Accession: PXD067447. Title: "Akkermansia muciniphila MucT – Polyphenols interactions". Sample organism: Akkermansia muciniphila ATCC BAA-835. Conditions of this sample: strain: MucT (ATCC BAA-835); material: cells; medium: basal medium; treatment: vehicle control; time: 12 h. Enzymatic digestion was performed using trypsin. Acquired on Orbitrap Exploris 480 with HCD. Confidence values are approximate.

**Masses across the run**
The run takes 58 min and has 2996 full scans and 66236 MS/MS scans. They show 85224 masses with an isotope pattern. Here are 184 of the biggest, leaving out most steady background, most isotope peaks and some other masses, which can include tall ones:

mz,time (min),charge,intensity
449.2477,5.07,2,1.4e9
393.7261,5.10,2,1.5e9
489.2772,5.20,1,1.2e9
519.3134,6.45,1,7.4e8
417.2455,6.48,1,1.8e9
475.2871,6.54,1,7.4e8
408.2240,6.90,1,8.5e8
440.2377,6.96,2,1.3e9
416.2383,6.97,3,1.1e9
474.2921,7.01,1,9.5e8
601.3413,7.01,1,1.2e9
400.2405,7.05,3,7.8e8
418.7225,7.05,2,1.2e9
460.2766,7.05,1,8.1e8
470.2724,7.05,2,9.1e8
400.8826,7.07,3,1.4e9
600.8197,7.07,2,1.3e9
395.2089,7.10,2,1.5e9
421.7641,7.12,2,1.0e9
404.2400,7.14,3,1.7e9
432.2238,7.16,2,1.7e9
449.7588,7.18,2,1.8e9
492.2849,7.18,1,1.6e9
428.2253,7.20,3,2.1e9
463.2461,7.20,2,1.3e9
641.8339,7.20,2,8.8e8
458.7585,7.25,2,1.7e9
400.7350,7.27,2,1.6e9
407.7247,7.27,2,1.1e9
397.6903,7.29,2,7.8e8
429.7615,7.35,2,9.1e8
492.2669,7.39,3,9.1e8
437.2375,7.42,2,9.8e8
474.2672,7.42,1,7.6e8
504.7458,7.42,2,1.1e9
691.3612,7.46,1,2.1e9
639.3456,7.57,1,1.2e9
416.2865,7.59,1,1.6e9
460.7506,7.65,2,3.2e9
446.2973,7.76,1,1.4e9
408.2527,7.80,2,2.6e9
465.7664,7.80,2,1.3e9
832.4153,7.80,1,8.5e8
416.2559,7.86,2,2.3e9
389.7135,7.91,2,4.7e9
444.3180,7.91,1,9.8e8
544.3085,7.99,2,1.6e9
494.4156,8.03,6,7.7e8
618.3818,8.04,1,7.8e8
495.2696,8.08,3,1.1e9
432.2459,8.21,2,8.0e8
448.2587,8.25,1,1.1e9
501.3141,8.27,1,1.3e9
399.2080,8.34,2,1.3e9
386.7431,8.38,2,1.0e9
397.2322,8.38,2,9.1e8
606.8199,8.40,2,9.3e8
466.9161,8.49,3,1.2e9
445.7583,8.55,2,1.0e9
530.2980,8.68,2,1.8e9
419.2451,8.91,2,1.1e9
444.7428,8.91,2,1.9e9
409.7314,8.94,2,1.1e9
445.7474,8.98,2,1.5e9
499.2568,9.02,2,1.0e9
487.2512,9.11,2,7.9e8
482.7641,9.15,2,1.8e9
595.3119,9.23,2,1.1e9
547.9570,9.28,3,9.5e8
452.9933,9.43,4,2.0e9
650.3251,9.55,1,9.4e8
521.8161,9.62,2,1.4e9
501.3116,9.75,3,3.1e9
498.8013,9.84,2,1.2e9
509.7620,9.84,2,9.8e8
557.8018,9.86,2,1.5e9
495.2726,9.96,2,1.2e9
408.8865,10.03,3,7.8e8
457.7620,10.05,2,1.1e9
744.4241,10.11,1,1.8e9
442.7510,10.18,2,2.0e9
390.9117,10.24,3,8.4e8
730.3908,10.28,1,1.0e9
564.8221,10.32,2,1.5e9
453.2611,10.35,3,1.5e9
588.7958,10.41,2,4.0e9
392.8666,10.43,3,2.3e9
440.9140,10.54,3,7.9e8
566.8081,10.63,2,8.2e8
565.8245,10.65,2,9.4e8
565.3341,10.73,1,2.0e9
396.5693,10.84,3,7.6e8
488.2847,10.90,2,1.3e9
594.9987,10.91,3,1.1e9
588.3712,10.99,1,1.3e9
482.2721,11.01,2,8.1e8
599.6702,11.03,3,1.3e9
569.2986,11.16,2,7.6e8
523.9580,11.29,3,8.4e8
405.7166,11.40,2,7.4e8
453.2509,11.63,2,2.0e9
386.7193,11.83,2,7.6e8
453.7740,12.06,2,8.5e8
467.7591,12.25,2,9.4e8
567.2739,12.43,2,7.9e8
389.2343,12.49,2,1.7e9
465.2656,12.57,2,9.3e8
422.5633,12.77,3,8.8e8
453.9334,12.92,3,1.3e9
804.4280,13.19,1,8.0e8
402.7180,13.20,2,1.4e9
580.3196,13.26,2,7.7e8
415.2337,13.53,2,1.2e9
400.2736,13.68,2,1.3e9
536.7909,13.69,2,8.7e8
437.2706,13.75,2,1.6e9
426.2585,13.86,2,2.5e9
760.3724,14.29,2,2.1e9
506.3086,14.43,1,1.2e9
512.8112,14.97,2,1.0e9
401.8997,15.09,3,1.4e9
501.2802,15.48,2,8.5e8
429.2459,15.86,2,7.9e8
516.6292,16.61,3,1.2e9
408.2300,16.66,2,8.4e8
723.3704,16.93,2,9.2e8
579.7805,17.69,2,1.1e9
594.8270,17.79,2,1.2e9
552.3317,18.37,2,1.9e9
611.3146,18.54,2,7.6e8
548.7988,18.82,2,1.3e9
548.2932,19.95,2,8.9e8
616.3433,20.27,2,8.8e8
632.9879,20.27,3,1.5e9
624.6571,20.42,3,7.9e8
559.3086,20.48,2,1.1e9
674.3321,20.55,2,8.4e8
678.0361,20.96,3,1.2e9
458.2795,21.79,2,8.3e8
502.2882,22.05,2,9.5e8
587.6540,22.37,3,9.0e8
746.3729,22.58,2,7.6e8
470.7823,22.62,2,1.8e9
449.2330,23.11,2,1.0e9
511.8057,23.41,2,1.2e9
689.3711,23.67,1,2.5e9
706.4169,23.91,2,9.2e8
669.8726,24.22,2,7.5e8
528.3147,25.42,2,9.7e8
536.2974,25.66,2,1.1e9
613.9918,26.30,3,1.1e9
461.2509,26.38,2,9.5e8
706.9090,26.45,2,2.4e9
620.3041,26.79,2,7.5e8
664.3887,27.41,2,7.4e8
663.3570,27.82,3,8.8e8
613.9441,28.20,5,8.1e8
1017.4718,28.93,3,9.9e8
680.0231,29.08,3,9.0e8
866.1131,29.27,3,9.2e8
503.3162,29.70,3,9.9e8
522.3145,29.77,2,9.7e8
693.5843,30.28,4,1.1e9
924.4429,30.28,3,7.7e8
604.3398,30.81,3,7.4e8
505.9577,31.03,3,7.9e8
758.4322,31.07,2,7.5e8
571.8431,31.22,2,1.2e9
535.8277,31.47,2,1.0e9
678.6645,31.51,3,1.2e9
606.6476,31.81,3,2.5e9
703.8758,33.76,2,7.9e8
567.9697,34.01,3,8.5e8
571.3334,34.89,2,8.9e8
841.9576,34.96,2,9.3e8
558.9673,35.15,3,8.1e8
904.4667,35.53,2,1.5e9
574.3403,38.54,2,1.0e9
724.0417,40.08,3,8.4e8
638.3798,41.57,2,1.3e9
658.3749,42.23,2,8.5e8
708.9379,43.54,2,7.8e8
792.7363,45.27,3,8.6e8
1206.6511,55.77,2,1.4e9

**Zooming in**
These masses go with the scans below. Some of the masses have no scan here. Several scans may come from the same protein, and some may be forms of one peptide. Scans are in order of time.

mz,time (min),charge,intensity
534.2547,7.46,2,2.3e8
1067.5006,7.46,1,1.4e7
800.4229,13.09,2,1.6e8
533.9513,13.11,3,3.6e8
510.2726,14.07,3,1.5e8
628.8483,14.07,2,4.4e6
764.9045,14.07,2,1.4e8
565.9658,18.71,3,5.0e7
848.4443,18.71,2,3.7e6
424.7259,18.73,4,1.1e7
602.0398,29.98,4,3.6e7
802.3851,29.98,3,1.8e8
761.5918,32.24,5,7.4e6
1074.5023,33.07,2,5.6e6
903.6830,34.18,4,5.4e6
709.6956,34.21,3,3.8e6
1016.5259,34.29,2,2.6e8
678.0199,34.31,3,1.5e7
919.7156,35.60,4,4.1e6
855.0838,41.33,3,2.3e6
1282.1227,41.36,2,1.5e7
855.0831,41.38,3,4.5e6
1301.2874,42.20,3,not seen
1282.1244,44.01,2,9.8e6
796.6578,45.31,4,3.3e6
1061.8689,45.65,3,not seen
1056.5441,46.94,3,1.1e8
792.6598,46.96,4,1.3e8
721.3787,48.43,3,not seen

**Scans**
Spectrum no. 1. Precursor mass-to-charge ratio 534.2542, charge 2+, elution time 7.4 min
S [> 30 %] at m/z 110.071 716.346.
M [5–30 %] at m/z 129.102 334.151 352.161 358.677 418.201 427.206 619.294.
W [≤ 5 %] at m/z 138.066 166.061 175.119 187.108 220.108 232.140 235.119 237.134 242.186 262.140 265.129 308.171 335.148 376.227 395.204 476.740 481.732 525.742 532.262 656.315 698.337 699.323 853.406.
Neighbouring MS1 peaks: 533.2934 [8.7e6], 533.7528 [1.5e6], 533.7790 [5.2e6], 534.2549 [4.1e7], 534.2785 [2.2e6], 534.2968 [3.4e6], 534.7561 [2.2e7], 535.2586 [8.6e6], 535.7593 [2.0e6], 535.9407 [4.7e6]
Fragment assignments: 175.119 = y1, 232.140 = y2, 395.204 = y3, 532.262 = y4, 619.294 = y5, 716.346 = y6, 358.677 = y6 2+, 853.406 = y7, 427.206 = y7 2+, 476.740 = y8 2+, 352.161 = b3, 698.337 = y6-H2O, 699.323 = y6-NH3, 418.201 = y7-H2O 2+, 334.151 = b3-H2O, 187.108 = a2, 525.742 = precursor-NH3 2+, 235.119 = HP internal, 237.134 = VH internal, 110.071 = imm H
ID: DVHPSHYGR (confidence 99%)

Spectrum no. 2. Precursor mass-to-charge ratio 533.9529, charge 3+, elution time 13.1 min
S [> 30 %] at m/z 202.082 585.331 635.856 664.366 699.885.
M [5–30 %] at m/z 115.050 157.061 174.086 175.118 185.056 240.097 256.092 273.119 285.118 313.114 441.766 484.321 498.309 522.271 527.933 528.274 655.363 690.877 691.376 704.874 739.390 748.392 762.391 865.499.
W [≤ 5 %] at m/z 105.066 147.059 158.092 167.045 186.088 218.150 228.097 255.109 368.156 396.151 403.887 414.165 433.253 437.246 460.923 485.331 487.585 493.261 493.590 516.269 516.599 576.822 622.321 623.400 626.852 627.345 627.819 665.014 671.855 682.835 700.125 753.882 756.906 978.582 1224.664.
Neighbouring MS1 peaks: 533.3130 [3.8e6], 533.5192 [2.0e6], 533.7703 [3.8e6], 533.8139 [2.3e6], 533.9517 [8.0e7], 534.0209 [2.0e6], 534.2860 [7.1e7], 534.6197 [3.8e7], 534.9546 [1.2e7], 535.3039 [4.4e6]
Fragment assignments: 175.118 = y1, 484.321 = y4, 441.766 = y7 2+, 498.309 = y8 2+, 585.331 = y9 2+, 635.856 = y10 2+, 664.366 = y11 2+, 699.885 = y12 2+, 756.906 = y13 2+, 202.082 = b2, 273.119 = b3, 158.092 = y1-NH3, 623.400 = y5-NH3, 865.499 = y7-NH3, 433.253 = y7-NH3 2+, 978.582 = y8-NH3, 576.822 = y9-NH3 2+, 626.852 = y10-H2O 2+, 627.345 = y10-NH3 2+, 655.363 = y11-H2O 2+, 690.877 = y12-H2O 2+, 691.376 = y12-NH3 2+, 748.392 = y13-NH3 2+, 185.056 = b2-NH3, 255.109 = b3-H2O, 256.092 = b3-NH3, 313.114 = b4-NH3, 414.165 = b5-NH3, 174.086 = a2, 528.274 = precursor-NH3 3+, 186.088 = NA internal
ID: SNAGTC(+71.04)INQRPIVR (confidence 90%)

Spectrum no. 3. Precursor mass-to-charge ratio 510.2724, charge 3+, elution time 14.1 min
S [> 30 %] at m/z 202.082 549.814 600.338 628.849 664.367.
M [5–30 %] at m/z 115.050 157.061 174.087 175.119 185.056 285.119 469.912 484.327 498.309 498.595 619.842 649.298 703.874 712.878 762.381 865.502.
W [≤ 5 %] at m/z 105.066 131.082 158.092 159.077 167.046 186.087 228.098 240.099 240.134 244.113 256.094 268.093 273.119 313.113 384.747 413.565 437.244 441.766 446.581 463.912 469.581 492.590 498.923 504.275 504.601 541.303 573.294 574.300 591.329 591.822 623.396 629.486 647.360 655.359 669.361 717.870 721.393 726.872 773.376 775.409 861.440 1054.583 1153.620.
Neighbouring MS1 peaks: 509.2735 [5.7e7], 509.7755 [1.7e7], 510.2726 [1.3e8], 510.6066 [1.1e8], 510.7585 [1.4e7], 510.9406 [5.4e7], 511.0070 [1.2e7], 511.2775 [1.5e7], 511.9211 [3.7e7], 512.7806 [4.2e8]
Compared with scan 2, this peptide measures about 71.04 Da lighter. The peaks in common include that scan's b2, b3, y1, y4, y7 2+ and y8 2+. Moved by the same mass, divided by the ion's charge: that scan's y9 2+ to 549.814, y10 2+ to 600.338, y11 2+ to 628.849, y12 2+ to 664.367, y13 2+ to 721.393.
Fragment assignments: 175.119 = y1, 484.327 = y4, 384.747 = y6 2+, 441.766 = y7 2+, 498.309 = y8 2+, 549.814 = y9 2+, 600.338 = y10 2+, 628.849 = y11 2+, 664.367 = y12 2+, 721.393 = y13 2+, 202.082 = b2, 273.119 = b3, 158.092 = y1-NH3, 623.396 = y5-NH3, 865.502 = y7-NH3, 541.303 = y9-NH3 2+, 591.329 = y10-H2O 2+, 591.822 = y10-NH3 2+, 619.842 = y11-H2O 2+, 655.359 = y12-H2O 2+, 712.878 = y13-NH3 2+, 185.056 = b2-NH3, 256.094 = b3-NH3, 313.113 = b4-NH3, 174.087 = a2, 504.601 = precursor-NH3 3+, 131.082 = GT-CO internal, 159.077 = GT internal, 186.087 = NA internal
ID: SNAGTCINQRPIVR (confidence 99%)

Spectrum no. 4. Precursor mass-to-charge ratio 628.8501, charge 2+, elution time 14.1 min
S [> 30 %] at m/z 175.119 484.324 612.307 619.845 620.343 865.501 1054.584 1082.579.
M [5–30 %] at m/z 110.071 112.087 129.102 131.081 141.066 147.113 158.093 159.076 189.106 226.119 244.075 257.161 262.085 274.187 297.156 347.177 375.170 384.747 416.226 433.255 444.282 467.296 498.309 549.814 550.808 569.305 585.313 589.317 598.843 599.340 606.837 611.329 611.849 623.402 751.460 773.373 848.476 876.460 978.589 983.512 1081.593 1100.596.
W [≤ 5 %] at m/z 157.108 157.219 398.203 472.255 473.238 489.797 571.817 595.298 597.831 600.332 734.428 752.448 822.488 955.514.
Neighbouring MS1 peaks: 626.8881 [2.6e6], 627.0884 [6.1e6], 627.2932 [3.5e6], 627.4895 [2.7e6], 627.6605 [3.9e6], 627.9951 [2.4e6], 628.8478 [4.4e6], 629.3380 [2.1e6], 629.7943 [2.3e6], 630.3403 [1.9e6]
Relative to scan 3, this peptide measures about 272.11 Da lighter. The two peak together, so the shorter may have broken off the longer in the ion source. Recurring here: that scan's y1, y4, y6 2+, y8 2+, y9 2+ and y10 2+.
Fragment assignments: 175.119 = y1, 274.187 = y2, 484.324 = y4, 384.747 = y6 2+, 498.309 = y8 2+, 549.814 = y9 2+, 600.332 = y10 2+, 159.076 = b2, 262.085 = b3, 375.170 = b4, 773.373 = b7, 983.512 = b9, 1082.579 = b10, 157.108 = y1-H2O, 158.093 = y1-NH3, 257.161 = y2-NH3, 467.296 = y4-NH3, 623.402 = y5-NH3, 751.460 = y6-NH3, 865.501 = y7-NH3, 433.255 = y7-NH3 2+, 978.589 = y8-NH3, 489.797 = y8-NH3 2+, 1081.593 = y9-NH3, 141.066 = b2-H2O, 244.075 = b3-H2O, 131.081 = a2, 347.177 = a4, 955.514 = a9, 1054.584 = a10, 619.845 = precursor-H2O 2+, 112.087 = imm R-NH3
ID: GTCINQRPIVR (confidence 99%)

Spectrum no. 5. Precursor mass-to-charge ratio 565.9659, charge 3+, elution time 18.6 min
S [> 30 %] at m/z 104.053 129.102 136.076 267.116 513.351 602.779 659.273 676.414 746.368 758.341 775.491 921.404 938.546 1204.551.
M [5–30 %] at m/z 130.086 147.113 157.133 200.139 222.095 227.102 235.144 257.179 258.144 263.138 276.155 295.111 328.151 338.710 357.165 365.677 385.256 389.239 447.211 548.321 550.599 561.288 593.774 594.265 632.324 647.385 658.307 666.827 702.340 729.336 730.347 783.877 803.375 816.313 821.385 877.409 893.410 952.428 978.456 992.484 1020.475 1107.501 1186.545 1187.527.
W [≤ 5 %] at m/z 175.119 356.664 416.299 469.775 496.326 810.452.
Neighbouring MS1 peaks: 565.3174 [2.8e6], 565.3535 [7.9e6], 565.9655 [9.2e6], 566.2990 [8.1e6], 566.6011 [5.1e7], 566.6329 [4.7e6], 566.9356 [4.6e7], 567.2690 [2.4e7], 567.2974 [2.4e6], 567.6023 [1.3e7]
Fragment assignments: 147.113 = y1, 416.299 = y3, 513.351 = y4, 257.179 = y4 2+, 676.414 = y5, 338.710 = y5 2+, 938.546 = y7, 469.775 = y7 2+, 659.273 = b6, 758.341 = b7, 921.404 = b8, 1020.475 = b9, 129.102 = y1-H2O, 130.086 = y1-NH3, 200.139 = y3-NH3 2+, 496.326 = y4-NH3, 730.347 = a7, 893.410 = a8, 992.484 = a9, 235.144 = VY-CO internal, 263.138 = VY internal, 136.076 = imm Y
ID: TDRDNGVYVYPLRK (confidence 99%)

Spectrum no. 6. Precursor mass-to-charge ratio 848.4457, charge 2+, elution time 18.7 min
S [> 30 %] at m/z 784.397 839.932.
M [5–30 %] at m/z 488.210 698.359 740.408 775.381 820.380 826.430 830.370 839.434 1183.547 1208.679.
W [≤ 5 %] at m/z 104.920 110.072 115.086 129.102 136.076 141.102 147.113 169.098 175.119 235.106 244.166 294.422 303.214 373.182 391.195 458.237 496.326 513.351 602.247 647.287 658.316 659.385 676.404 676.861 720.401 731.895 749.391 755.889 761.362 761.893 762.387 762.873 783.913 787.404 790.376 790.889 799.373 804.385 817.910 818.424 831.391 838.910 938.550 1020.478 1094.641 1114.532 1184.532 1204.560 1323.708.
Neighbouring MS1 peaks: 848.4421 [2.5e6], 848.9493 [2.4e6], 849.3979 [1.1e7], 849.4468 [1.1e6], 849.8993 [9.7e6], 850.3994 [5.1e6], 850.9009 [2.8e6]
Same neutral mass as scan 5, in a different charge state and at about the same time. Shared peaks include that scan's b9, y1, y4 and y7.
Fragment assignments: 147.113 = y1, 303.214 = y2, 513.351 = y4, 938.550 = y7, 1094.641 = y9, 1208.679 = y10, 1323.708 = y11, 740.408 = y12 2+, 373.182 = b3, 488.210 = b4, 602.247 = b5, 1020.478 = b9, 1183.547 = b10, 129.102 = y1-H2O, 496.326 = y4-NH3, 659.385 = y5-NH3, 731.895 = y12-NH3 2+, 839.434 = precursor-H2O 2+, 839.932 = precursor-NH3 2+, 136.076 = imm Y
ID: TDRDNGVYVYPLRK (confidence 99%)

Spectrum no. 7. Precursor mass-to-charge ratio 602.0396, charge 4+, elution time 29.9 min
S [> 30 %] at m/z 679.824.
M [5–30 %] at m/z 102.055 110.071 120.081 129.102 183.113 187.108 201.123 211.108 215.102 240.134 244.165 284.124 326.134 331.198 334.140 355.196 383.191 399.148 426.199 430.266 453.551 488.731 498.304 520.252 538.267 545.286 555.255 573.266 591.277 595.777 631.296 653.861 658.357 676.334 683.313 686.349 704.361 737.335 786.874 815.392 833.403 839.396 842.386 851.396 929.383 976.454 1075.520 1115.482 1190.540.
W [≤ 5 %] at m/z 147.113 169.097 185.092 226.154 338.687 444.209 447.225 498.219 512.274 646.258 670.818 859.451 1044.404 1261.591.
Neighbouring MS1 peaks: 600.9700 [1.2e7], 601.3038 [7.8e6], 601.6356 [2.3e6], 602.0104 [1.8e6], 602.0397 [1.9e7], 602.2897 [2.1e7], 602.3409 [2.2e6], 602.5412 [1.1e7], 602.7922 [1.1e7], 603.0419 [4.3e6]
Fragment assignments: 147.113 = y1, 244.165 = y2, 331.198 = y3, 430.266 = y4, 676.334 = y6, 839.396 = y7, 976.454 = y8, 488.731 = y8 2+, 1075.520 = y9, 538.267 = y9 2+, 1190.540 = y10, 595.777 = y10 2+, 1261.591 = y11, 631.296 = y11 2+, 679.824 = y12 2+, 453.551 = y12 3+, 737.335 = y13 2+, 786.874 = y14 2+, 851.396 = y15 2+, 444.209 = b4, 591.277 = b5, 704.361 = b6, 833.403 = b7, 129.102 = y1-H2O, 226.154 = y2-H2O, 670.818 = y12-H2O 2+, 842.386 = y15-H2O 2+, 240.134 = b2-H2O, 426.199 = b4-H2O, 573.266 = b5-H2O, 686.349 = b6-H2O, 815.392 = b7-H2O, 102.055 = a1, 169.097 = PA internal, 185.092 = SP internal, 187.108 = VS internal, 215.102 = VD internal, 284.124 = DPA internal, 334.140 = GEF internal, 383.191 = VDPA internal, 399.148 = DPAD internal, 447.225 = GEFI internal, 520.252 = PADVH internal, 683.313 = PADVHY internal, 110.071 = imm H, 120.081 = imm F
ID: EKGEFIEVDPADVHYMDVSPK (confidence 99%)

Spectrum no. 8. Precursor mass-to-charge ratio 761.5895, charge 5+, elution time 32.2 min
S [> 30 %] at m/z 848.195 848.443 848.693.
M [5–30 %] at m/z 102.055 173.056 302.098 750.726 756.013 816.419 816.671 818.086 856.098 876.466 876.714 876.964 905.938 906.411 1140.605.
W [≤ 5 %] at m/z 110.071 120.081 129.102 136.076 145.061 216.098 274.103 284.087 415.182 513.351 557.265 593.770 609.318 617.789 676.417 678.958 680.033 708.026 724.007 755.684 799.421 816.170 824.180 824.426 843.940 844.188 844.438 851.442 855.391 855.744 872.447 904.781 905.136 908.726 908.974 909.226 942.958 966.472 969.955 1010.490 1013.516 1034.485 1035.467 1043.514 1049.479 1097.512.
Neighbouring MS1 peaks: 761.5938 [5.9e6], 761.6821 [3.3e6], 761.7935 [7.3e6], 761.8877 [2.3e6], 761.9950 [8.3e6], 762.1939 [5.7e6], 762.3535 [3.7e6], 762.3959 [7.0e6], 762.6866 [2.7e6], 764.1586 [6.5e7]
Fragment assignments: 513.351 = y4, 676.417 = y5, 848.443 = y14 2+, 680.033 = y17 3+, 750.726 = y19 3+, 818.086 = y21 3+, 173.056 = b2, 302.098 = b3, 415.182 = b4, 1010.490 = b27 3+, 1043.514 = b28 3+, 129.102 = y1-H2O, 284.087 = b3-H2O, 145.061 = a2, 274.103 = a3, 102.055 = imm E, 120.081 = imm F, 136.076 = imm Y
ID: DGELPVRPEVFLSDPDSVRTDRDNGVYVYPLRK (confidence 90%)

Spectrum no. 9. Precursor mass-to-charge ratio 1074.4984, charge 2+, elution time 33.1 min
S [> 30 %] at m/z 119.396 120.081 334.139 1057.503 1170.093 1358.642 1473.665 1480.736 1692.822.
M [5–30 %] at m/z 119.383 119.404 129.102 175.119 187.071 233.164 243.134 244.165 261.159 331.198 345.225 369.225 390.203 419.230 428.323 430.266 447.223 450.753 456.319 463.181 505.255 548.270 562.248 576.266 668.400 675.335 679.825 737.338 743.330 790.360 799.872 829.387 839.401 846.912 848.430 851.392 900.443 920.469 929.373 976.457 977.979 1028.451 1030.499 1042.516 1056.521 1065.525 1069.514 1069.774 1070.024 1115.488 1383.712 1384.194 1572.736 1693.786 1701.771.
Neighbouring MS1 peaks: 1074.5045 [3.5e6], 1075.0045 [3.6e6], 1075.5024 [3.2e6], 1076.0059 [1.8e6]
Compared with scan 7, this peptide measures about 257.15 Da lighter. The peaks in common include that scan's y2, y3, y4, y7, y8, y12 2+, y13 2+ and y15 2+. Shifted by that mass: scan 7's b5 to 334.139 (b3 here), b6 to 447.223 (b4 here), b7 to 576.266 (b5 here).
Fragment assignments: 244.165 = y2, 331.198 = y3, 430.266 = y4, 839.401 = y7, 976.457 = y8, 1358.642 = y12, 679.825 = y12 2+, 1473.665 = y13, 737.338 = y13 2+, 1572.736 = y14, 1701.771 = y15, 851.392 = y15 2+, 187.071 = b2, 334.139 = b3, 447.223 = b4, 576.266 = b5, 675.335 = b6, 790.360 = b7, 129.102 = y1-H2O, 1057.503 = y9-H2O, 419.230 = a4, 548.270 = a5, 233.164 = FI-CO internal, 243.134 = IE internal, 261.159 = FI internal, 390.203 = EFI internal, 120.081 = imm F
ID: GEFIEVDPADVHYMDVSPK (confidence 99%)

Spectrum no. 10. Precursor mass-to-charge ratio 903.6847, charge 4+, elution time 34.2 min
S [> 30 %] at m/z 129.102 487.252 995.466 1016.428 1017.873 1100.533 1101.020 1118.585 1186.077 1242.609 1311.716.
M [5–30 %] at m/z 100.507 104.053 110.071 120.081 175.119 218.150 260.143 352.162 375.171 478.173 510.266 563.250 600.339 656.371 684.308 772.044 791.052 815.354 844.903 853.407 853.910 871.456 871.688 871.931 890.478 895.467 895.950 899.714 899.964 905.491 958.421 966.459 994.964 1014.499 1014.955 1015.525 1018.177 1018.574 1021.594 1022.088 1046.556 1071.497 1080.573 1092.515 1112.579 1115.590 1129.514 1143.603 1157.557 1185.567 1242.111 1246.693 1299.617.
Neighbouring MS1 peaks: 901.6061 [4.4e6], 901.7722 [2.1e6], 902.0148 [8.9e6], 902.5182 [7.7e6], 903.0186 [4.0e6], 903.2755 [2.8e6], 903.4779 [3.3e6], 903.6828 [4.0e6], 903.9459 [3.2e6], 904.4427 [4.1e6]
Fragment assignments: 175.119 = y1, 510.266 = y4, 684.308 = y5, 815.354 = y6, 1016.428 = y8, 1129.514 = y9, 1299.617 = y11, 352.162 = b3, 853.407 = b15 2+, 966.459 = b17 2+, 994.964 = b18 2+, 1185.567 = b22 2+, 1242.111 = b23 2+, 844.903 = b15-NH3 2+, 104.053 = imm M, 110.071 = imm H, 853.910 = b15 2+ isotope, 995.466 = b18 2+ isotope, 1186.077 = b22 2+ isotope, 1242.609 = b23 2+ isotope
ID: DVHPSHYGRICPIETPEGPNIGLINSMC(+71.04)TYAR (confidence 40%); something unlisted (confidence 60%)

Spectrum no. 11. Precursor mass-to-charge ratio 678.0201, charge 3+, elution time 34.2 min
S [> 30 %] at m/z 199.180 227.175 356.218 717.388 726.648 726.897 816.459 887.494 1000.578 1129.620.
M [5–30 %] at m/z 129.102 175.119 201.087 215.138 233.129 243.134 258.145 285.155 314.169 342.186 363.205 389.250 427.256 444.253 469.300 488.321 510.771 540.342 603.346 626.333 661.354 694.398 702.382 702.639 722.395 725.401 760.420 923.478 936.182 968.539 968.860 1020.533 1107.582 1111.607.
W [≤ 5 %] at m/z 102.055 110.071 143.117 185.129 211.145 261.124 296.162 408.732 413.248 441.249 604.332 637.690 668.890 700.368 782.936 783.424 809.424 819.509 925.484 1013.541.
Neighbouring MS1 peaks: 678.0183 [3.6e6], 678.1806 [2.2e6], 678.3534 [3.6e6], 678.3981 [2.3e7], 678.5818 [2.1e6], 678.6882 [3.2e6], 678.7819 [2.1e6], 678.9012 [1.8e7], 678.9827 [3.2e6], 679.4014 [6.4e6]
Fragment assignments: 604.332 = y6, 661.354 = y7, 760.420 = y8, 923.478 = y9, 1020.533 = y10, 510.771 = y10 2+, 1107.582 = y11, 285.155 = b3, 626.333 = b6, 725.401 = b7, 925.484 = b9, 129.102 = y1-H2O, 102.055 = imm E
ID: QGVPLMVAESPYVGTGIEGK (confidence 90%)
Probably mixed in: LIELAVNDVTLR (2+, m/z 678.40): 175.119 = y1, 227.175 = b2, 356.218 = b3, 389.250 = y3, 469.300 = b4, 488.321 = y4, 540.342 = b5, 603.346 = y5, 717.388 = y6, 816.459 = y7, 887.494 = y8, 1000.578 = y9, 1129.620 = y10

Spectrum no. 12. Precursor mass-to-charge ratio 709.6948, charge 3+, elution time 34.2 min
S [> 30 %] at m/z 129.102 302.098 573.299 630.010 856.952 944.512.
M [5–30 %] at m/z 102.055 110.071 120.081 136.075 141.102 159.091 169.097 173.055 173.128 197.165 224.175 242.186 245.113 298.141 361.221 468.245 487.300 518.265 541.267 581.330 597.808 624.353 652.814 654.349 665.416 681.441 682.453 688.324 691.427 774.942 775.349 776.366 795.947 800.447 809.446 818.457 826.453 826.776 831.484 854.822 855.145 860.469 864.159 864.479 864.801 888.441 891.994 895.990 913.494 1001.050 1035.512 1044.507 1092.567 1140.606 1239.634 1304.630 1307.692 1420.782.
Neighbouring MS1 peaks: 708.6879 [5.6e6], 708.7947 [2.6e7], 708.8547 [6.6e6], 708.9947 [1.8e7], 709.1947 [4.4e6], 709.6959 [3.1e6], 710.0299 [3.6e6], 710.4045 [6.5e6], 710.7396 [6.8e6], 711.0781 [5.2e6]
Fragment assignments: 361.221 = y3, 573.299 = y5, 688.324 = y6, 888.441 = y8, 1035.512 = y9, 856.952 = y15 2+, 913.494 = y16 2+, 173.055 = b2, 302.098 = b3, 1092.567 = b10, 1239.634 = b11, 102.055 = imm E, 120.081 = imm F
ID: DGELPVRPEVFLSDPDSVR (confidence 99%)

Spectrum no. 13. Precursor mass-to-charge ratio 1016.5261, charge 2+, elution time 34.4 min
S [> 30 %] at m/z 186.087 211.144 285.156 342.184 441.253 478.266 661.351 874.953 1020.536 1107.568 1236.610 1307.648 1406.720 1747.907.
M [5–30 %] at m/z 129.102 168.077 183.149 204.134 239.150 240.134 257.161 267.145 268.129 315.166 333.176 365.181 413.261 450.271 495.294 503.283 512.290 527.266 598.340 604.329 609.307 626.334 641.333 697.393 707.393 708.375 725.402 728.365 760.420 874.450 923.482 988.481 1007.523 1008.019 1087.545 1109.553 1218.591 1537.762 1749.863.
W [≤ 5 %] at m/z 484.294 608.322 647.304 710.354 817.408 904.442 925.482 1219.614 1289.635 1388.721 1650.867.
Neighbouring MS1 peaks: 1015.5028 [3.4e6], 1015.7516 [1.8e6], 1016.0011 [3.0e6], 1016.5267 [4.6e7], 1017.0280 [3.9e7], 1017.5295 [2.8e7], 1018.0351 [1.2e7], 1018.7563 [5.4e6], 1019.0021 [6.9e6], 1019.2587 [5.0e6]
The same neutral mass as scan 11, at another charge and at about the same time. The peaks in common include that scan's b7, b9, y6, y7, y8, y9, y10 and y11.
Fragment assignments: 204.134 = y2, 333.176 = y3, 503.283 = y5, 604.329 = y6, 661.351 = y7, 760.420 = y8, 923.482 = y9, 1020.536 = y10, 1107.568 = y11, 1236.610 = y12, 1307.648 = y13, 1406.720 = y14, 1537.762 = y15, 1747.907 = y17, 874.450 = y17 2+, 186.087 = b2, 285.156 = b3, 495.294 = b5, 626.334 = b6, 725.402 = b7, 925.482 = b9, 129.102 = y1-H2O, 315.166 = y3-H2O, 1218.591 = y12-H2O, 1289.635 = y13-H2O, 817.408 = y16-NH3 2+, 168.077 = b2-H2O, 267.145 = b3-H2O, 268.129 = b3-NH3, 365.181 = b4-NH3, 478.266 = b5-NH3, 608.322 = b6-H2O, 609.307 = b6-NH3, 707.393 = b7-H2O, 708.375 = b7-NH3, 257.161 = a3, 598.340 = a6, 1007.523 = precursor-H2O 2+, 1008.019 = precursor-NH3 2+, 183.149 = PL-CO internal, 211.144 = PL internal, 342.184 = PLM internal, 441.253 = VPLM internal, 512.290 = PLMVA internal, 641.333 = PLMVAE internal, 874.953 = y17 2+ isotope
ID: QGVPLMVAESPYVGTGIEGK (confidence 99%)

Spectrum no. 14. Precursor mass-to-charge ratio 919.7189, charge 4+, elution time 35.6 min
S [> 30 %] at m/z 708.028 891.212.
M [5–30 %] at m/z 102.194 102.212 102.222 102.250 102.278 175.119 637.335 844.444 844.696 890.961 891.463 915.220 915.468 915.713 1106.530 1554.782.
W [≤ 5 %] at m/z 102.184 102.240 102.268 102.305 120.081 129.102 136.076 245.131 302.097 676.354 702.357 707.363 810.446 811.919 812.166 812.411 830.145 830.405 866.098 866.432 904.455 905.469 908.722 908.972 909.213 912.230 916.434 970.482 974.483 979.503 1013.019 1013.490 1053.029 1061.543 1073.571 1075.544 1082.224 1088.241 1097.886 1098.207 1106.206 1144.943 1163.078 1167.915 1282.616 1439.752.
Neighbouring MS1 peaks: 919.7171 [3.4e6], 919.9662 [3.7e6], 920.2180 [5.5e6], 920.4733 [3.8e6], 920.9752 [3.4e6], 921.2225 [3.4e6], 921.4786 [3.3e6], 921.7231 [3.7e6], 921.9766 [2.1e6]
Against scan 8, this peptide measures about 128.06 Da lighter. Shared peaks include scan 8's b3. Shifted by that mass, divided by the ion's charge: that scan's y17 3+ to 637.335 (y16 3+ here), y19 3+ to 708.028 (y18 3+ here).
Fragment assignments: 175.119 = y1, 810.446 = y6, 676.354 = y11 2+, 637.335 = y16 3+, 1013.019 = y17 2+, 1061.543 = y18 2+, 708.028 = y18 3+, 970.482 = y25 3+, 844.444 = y29 4+, 890.961 = y31 4+, 302.097 = b3, 1439.752 = b13, 1554.782 = b14, 1163.078 = b21 2+, 866.098 = b23 3+, 1097.886 = b29 3+, 1167.915 = b31 3+, 1053.029 = y18-NH3 2+, 1075.544 = b10-NH3, 915.220 = precursor-H2O 4+, 915.468 = precursor-NH3 4+, 120.081 = imm F, 136.076 = imm Y, 844.696 = y29 4+ isotope, 866.432 = b23 3+ isotope, 891.212 = y31 4+ isotope, 891.463 = y31 4+ 2nd isotope, 915.713 = precursor-NH3 4+ isotope
ID: DGELPVRPEVFLSDPDSVRTDRDNGVYVYPLR (confidence 90%)

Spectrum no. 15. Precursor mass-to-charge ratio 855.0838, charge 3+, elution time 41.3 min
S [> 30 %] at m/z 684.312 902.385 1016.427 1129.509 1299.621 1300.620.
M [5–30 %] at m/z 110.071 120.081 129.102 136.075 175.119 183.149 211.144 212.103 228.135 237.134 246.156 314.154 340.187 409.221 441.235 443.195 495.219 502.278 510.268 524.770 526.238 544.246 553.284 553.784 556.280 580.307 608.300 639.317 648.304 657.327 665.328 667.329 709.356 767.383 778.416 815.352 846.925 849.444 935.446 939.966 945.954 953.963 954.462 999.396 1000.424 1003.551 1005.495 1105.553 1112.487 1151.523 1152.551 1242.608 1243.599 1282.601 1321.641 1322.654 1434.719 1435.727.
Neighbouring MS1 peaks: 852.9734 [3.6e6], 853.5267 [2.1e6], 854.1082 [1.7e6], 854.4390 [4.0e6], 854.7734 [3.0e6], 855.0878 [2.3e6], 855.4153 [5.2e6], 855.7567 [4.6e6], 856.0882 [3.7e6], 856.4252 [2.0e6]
Fragment assignments: 175.119 = y1, 246.156 = y2, 409.221 = y3, 510.268 = y4, 684.312 = y5, 815.352 = y6, 902.385 = y7, 1016.427 = y8, 1129.509 = y9, 1242.608 = y10, 1299.621 = y11, 953.963 = y17 2+, 314.154 = b3, 556.280 = b5, 657.327 = b6, 1151.523 = b11, 1321.641 = b13, 1434.719 = b14, 999.396 = y8-NH3, 1112.487 = y9-NH3, 1282.601 = y11-NH3, 639.317 = b6-H2O, 183.149 = PI-CO internal, 211.144 = PI internal, 212.103 = PN internal, 228.135 = NI internal, 340.187 = PIE internal, 441.235 = PIET internal, 443.195 = CPIE internal, 495.219 = PEGPN internal, 608.300 = PEGPNI internal, 667.329 = PIETPE internal, 136.075 = imm Y, 1300.620 = y11 isotope, 1435.727 = b14 isotope
ID: ICPIETPEGPNIGLINSMC(+71.04)TYAR (confidence 90%)

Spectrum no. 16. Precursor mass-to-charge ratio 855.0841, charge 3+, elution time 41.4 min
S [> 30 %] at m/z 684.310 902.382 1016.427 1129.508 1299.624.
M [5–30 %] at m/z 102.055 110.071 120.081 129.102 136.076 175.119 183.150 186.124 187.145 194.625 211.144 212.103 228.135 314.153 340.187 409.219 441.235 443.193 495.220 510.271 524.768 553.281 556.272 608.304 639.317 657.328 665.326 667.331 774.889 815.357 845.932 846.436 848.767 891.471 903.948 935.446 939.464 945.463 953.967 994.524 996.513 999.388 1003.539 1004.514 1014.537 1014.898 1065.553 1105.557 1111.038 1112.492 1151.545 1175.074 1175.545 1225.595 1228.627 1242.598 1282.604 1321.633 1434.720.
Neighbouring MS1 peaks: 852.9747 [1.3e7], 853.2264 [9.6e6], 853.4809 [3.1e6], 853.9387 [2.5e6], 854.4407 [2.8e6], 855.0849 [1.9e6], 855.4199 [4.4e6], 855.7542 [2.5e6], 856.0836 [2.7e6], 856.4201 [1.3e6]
Same precursor as scan 15 and at about the same time. Recurring here: that scan's y5, y6, y7, y8, y9, y10, y11 and y17 2+.
Fragment assignments: 175.119 = y1, 409.219 = y3, 510.271 = y4, 684.310 = y5, 815.357 = y6, 902.382 = y7, 1016.427 = y8, 1129.508 = y9, 1242.598 = y10, 1299.624 = y11, 953.967 = y17 2+, 1225.595 = y22 2+, 314.153 = b3, 556.272 = b5, 657.328 = b6, 1151.545 = b11, 1321.633 = b13, 1434.720 = b14, 999.388 = y8-NH3, 1112.492 = y9-NH3, 1282.604 = y11-NH3, 945.463 = y17-NH3 2+, 639.317 = b6-H2O, 183.150 = PI-CO internal, 211.144 = PI internal, 212.103 = PN internal, 228.135 = NI internal, 340.187 = PIE internal, 441.235 = PIET internal, 443.193 = CPIE internal, 495.220 = PEGPN internal, 608.304 = PEGPNI internal, 667.331 = PIETPE internal, 102.055 = imm E, 136.076 = imm Y
ID: ICPIETPEGPNIGLINSMC(+71.04)TYAR (confidence 90%)

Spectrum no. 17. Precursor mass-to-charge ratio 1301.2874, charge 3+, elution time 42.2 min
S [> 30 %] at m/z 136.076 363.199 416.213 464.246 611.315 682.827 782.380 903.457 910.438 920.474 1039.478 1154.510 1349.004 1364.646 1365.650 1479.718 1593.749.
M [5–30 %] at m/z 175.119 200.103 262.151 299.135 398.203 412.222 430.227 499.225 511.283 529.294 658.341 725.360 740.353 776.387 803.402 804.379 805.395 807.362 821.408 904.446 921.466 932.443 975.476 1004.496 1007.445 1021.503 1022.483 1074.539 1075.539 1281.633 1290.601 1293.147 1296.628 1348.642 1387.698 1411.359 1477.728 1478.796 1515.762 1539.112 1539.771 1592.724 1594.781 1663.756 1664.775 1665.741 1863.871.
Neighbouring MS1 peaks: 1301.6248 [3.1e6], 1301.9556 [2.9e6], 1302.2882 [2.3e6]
Fragment assignments: 175.119 = y1, 262.151 = y2, 363.199 = y3, 464.246 = y4, 611.315 = y5, 725.360 = y6, 782.380 = y7, 910.438 = y8, 1039.478 = y9, 1154.510 = y10, 1364.646 = y12, 682.827 = y12 2+, 1592.724 = y14, 1663.756 = y15, 416.213 = b4, 529.294 = b5, 658.341 = b6, 821.408 = b7, 920.474 = b8, 398.203 = b4-H2O, 511.283 = b5-H2O, 803.402 = b7-H2O, 804.379 = b7-NH3, 1004.496 = b9-NH3, 1074.539 = b10-H2O, 1075.539 = b10-NH3, 200.103 = AQ internal, 430.227 = TNTI internal, 136.076 = imm Y, 1365.650 = y12 isotope
ID: VTNTIEYVTADQEEGYLIAQANNPLDEQGNFTTSR (confidence 99%)

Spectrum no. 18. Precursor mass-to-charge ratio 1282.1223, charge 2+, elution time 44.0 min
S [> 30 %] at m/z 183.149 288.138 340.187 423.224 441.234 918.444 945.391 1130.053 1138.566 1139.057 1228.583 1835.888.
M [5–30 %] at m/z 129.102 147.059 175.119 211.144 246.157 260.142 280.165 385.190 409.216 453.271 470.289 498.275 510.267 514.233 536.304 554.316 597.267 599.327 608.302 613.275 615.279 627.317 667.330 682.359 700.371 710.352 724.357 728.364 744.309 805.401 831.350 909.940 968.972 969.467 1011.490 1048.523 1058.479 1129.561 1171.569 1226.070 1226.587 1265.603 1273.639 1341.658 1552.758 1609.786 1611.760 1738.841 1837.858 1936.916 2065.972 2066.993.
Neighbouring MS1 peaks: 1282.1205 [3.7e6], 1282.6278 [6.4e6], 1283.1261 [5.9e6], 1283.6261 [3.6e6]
Same neutral mass as scan 16, at another charge, but 3 min later. A modification may sit on another residue here, which would move the fragments between the two sites. The peaks in common include scan 16's y1, y3 and y4.
Fragment assignments: 175.119 = y1, 246.157 = y2, 409.216 = y3, 510.267 = y4, 613.275 = y5, 744.309 = y6, 831.350 = y7, 945.391 = y8, 1058.479 = y9, 1171.569 = y10, 1228.583 = y11, 1341.658 = y12, 1552.758 = y14, 1609.786 = y15, 805.401 = y15 2+, 1738.841 = y16, 1835.888 = y17, 918.444 = y17 2+, 1936.916 = y18, 968.972 = y18 2+, 2065.972 = y19, 1138.566 = y21 2+, 288.138 = b2, 385.190 = b3, 498.275 = b4, 627.317 = b5, 728.364 = b6, 1011.490 = b9, 909.940 = y17-NH3 2+, 1129.561 = y21-H2O 2+, 1130.053 = y21-NH3 2+, 710.352 = b6-H2O, 260.142 = a2, 599.327 = a5, 700.371 = a6, 183.149 = PI-CO internal, 211.144 = PI internal, 340.187 = PIE internal, 441.234 = PIET internal, 514.233 = C(+71.04)PIE internal, 608.302 = PEGPNI internal, 667.330 = PIETPE internal, 969.467 = y18 2+ isotope
ID: IC(+71.04)PIETPEGPNIGLINSMCTYAR (confidence 75%); something unlisted (confidence 25%)

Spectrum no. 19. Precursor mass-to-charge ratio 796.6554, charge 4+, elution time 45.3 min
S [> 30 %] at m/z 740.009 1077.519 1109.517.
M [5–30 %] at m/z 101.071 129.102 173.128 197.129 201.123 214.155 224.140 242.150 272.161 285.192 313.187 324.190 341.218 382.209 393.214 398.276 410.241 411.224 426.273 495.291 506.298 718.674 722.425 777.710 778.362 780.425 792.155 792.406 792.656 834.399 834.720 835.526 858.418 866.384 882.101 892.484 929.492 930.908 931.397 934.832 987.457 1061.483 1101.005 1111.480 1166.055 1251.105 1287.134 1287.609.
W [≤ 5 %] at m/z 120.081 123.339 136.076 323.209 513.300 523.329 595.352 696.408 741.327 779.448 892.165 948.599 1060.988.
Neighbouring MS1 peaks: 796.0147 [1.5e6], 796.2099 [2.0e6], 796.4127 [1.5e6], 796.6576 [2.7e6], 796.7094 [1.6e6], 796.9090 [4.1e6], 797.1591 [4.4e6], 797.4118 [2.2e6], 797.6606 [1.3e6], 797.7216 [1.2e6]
Fragment assignments: 866.384 = y15 2+, 930.908 = y16 2+, 987.457 = y17 2+, 1060.988 = y18 2+, 1109.517 = y19 2+, 740.009 = y19 3+, 1166.055 = y20 2+, 777.710 = y20 3+, 1251.105 = y22 2+, 834.399 = y22 3+, 242.150 = b2, 341.218 = b3, 1077.519 = y19-CH4SO 2+, 1101.005 = y19-NH3 2+, 224.140 = b2-H2O, 323.209 = b3-H2O, 324.190 = b3-NH3, 410.241 = b4-H2O, 411.224 = b4-NH3, 523.329 = b5-H2O, 595.352 = b6-NH3, 722.425 = b8-H2O, 948.599 = b10-H2O, 101.071 = a1, 214.155 = a2, 792.155 = precursor-H2O 4+, 792.406 = precursor-NH3 4+, 173.128 = SI-CO internal, 201.123 = SI internal, 272.161 = SIA internal, 313.187 = IAAG internal, 120.081 = imm F, 792.656 = precursor-NH3 4+ isotope, 1061.483 = y18 2+ isotope
ID: QLVSIAAGLIPFLEHDDANRALM(+15.99)GSNMQR (confidence 60%); QLVSIAAGLIPFLEHDDANRALMGSNM(+15.99)QR (confidence 30%)
The doubt is over which residue is modified.

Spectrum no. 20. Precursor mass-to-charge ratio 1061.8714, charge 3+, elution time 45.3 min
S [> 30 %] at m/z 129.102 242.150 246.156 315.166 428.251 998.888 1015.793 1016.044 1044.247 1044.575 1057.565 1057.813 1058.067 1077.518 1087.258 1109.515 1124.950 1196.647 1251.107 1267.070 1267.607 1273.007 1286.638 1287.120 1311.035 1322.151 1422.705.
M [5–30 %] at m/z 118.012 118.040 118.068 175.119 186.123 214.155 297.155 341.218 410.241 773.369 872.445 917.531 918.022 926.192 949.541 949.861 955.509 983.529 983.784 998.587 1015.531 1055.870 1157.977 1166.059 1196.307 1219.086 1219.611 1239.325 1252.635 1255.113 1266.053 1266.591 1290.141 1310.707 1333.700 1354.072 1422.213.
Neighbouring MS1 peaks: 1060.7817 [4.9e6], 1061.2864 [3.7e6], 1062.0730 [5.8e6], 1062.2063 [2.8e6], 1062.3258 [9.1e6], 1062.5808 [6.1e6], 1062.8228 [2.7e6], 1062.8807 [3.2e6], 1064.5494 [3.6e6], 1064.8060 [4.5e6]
Fragment assignments: 175.119 = y1, 1109.515 = y19 2+, 1166.059 = y20 2+, 1251.107 = y22 2+, 1286.638 = y23 2+, 1322.151 = y24 2+, 1422.213 = y26 2+, 242.150 = b2, 341.218 = b3, 428.251 = b4, 1077.518 = y19-CH4SO 2+, 1290.141 = y24-CH4SO 2+, 410.241 = b4-H2O, 214.155 = a2, 1055.870 = precursor-H2O 3+, 1422.705 = y26 2+ isotope
ID: QLVSIAAGLIPFLEHDDANRALM(+15.99)GSNMQR (confidence 65%); QLVSIAAGLIPFLEHDDANRALMGSNM(+15.99)QR (confidence 25%)
The doubt is over which residue is modified.

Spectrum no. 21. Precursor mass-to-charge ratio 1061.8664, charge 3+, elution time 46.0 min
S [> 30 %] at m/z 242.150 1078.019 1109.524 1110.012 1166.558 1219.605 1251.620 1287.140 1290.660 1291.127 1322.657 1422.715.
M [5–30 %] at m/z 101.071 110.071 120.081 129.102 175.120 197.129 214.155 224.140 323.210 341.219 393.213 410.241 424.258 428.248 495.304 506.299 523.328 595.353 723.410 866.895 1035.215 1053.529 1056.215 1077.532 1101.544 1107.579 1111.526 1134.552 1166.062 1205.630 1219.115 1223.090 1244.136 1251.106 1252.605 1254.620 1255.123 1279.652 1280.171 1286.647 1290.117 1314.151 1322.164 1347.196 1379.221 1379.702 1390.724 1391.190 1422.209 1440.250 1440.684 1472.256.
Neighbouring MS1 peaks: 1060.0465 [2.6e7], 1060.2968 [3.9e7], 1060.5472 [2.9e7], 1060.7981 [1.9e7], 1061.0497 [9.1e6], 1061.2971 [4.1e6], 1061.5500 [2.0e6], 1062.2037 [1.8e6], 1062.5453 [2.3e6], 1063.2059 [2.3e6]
Fragment assignments: 175.120 = y1, 1109.524 = y19 2+, 1166.062 = y20 2+, 1251.106 = y22 2+, 1286.647 = y23 2+, 1322.164 = y24 2+, 1422.209 = y26 2+, 242.150 = b2, 341.219 = b3, 428.248 = b4, 1219.115 = y22-CH4SO 2+, 224.140 = b2-H2O, 323.210 = b3-H2O, 410.241 = b4-H2O, 523.328 = b5-H2O, 595.353 = b6-NH3, 723.410 = b8-NH3, 1107.579 = b21-H2O 2+, 101.071 = a1, 214.155 = a2, 1056.215 = precursor-NH3 3+, 110.071 = imm H, 120.081 = imm F, 1166.558 = y20 2+ isotope, 1287.140 = y23 2+ isotope, 1422.715 = y26 2+ isotope
ID: QLVSIAAGLIPFLEHDDANRALM(+15.99)GSNMQR (confidence 65%); QLVSIAAGLIPFLEHDDANRALMGSNM(+15.99)QR (confidence 20%)
The doubt is over which residue is modified.

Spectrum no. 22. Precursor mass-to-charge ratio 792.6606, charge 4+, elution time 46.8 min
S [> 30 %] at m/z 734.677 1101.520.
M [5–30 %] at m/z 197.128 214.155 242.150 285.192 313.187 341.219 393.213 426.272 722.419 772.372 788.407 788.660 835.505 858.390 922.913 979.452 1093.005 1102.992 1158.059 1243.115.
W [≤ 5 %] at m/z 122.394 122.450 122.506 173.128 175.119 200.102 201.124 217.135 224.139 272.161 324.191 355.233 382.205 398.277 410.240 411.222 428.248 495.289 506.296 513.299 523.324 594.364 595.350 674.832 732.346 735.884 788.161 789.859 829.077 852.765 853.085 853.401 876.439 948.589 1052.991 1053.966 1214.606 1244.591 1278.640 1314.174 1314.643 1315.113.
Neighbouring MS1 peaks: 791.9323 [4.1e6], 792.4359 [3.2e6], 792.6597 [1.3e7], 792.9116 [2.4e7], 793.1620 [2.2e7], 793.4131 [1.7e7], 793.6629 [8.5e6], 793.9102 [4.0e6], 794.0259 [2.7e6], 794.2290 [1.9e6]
Fragment assignments: 175.119 = y1, 674.832 = y12 2+, 732.346 = y13 2+, 789.859 = y14 2+, 858.390 = y15 2+, 922.913 = y16 2+, 979.452 = y17 2+, 1052.991 = y18 2+, 1101.520 = y19 2+, 734.677 = y19 3+, 1158.059 = y20 2+, 772.372 = y20 3+, 1214.606 = y21 2+, 1243.115 = y22 2+, 829.077 = y22 3+, 1278.640 = y23 2+, 852.765 = y23 3+, 876.439 = y24 3+, 242.150 = b2, 341.219 = b3, 428.248 = b4, 1093.005 = y19-NH3 2+, 224.139 = b2-H2O, 324.191 = b3-NH3, 410.240 = b4-H2O, 411.222 = b4-NH3, 523.324 = b5-H2O, 594.364 = b6-H2O, 595.350 = b6-NH3, 722.419 = b8-H2O, 835.505 = b9-H2O, 948.589 = b10-H2O, 214.155 = a2, 788.161 = precursor-H2O 4+, 788.407 = precursor-NH3 4+, 173.128 = SI-CO internal, 200.102 = AAG internal, 201.124 = SI internal, 272.161 = SIA internal, 313.187 = IAAG internal, 355.233 = AGLI internal, 788.660 = precursor-NH3 4+ isotope
ID: QLVSIAAGLIPFLEHDDANRALMGSNMQR (confidence 99%)

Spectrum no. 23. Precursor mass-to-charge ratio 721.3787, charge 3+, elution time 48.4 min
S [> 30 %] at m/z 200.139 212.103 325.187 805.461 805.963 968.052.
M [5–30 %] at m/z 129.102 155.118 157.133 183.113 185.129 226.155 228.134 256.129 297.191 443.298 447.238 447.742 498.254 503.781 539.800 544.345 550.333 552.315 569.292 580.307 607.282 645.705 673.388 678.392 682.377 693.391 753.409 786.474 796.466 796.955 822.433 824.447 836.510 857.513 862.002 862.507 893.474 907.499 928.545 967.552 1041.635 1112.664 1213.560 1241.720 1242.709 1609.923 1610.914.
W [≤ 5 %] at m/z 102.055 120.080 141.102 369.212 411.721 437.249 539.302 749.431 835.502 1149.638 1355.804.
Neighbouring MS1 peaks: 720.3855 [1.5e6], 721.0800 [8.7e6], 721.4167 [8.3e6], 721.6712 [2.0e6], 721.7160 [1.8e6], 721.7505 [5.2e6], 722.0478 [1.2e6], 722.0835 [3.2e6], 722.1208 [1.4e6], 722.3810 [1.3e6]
Fragment assignments: 1213.560 = y10, 607.282 = y10 2+, 893.474 = b17-NH3 2+, 102.055 = imm E, 120.080 = imm F
ID: (-17.03)-QLVSIAAGLIPFLEHDDANR (confidence 55%); something unlisted (confidence 45%)
Probably mixed in: NLPNIPGTIEALAALETPKAK (3+, m/z 721.08): 228.134 = b2, 325.187 = b3, 443.298 = y4, 544.345 = y5, 552.315 = b5, 673.388 = y6, 786.474 = y7, 857.513 = y8, 928.545 = y9, 1041.635 = y10, 1112.664 = y11, 1609.923 = y16

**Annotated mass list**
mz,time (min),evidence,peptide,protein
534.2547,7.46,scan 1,DVHPSHYGR,rpoB
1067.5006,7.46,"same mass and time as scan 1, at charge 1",DVHPSHYGR,rpoB
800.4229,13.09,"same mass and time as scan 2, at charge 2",SNAGTC(+71.04)INQRPIVR,rpoB
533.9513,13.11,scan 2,SNAGTC(+71.04)INQRPIVR,rpoB
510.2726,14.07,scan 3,SNAGTCINQRPIVR,rpoB
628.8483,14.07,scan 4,GTCINQRPIVR,rpoB
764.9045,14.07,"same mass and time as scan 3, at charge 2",SNAGTCINQRPIVR,rpoB
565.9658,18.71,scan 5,TDRDNGVYVYPLRK,rpoB
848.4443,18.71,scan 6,TDRDNGVYVYPLRK,rpoB
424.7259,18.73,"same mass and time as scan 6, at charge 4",TDRDNGVYVYPLRK,rpoB
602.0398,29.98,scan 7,EKGEFIEVDPADVHYMDVSPK,rpoB
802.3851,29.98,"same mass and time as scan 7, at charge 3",EKGEFIEVDPADVHYMDVSPK,rpoB
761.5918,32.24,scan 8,DGELPVRPEVFLSDPDSVRTDRDNGVYVYPLRK,rpoB
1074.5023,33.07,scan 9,GEFIEVDPADVHYMDVSPK,rpoB
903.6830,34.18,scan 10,DVHPSHYGRICPIETPEGPNIGLINSMC(+71.04)TYAR (only a guess),"rpoB, if the peptide is right"
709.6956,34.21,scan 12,DGELPVRPEVFLSDPDSVR,rpoB
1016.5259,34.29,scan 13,QGVPLMVAESPYVGTGIEGK,rpoB
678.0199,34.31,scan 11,QGVPLMVAESPYVGTGIEGK,rpoB
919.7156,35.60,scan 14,DGELPVRPEVFLSDPDSVRTDRDNGVYVYPLR,rpoB
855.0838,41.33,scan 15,ICPIETPEGPNIGLINSMC(+71.04)TYAR,rpoB
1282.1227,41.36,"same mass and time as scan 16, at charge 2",ICPIETPEGPNIGLINSMC(+71.04)TYAR,rpoB
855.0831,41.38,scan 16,ICPIETPEGPNIGLINSMC(+71.04)TYAR,rpoB
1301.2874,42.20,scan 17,VTNTIEYVTADQEEGYLIAQANNPLDEQGNFTTSR,rpoB
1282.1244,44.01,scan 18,IC(+71.04)PIETPEGPNIGLINSMCTYAR (uncertain),"rpoB, if the peptide is right"
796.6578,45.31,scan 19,QLVSIAAGLIPFLEHDDANRALM(+15.99)GSNMQR (site uncertain),rpoB
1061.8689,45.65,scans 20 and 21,QLVSIAAGLIPFLEHDDANRALM(+15.99)GSNMQR (site uncertain),rpoB
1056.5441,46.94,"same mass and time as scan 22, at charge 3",QLVSIAAGLIPFLEHDDANRALMGSNMQR,rpoB
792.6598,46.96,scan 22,QLVSIAAGLIPFLEHDDANRALMGSNMQR,rpoB
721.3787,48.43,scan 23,(-17.03)-QLVSIAAGLIPFLEHDDANR (uncertain),"rpoB, if the peptide is right"

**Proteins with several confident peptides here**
- Scans 1, 2, 3, 4, 5, 6, 7, 8, 9, 11, 12, 13, 14, 15, 16, 17, 19, 20, 21 and 22: 13 peptides of DNA-directed RNA polymerase subunit beta (rpoB, B2UQY2). These scans cover residues 483-514, 533-567, 572-641, 671-703 and 707-720 of its 1312 residues. Scans 10, 18 and 23 may belong here too.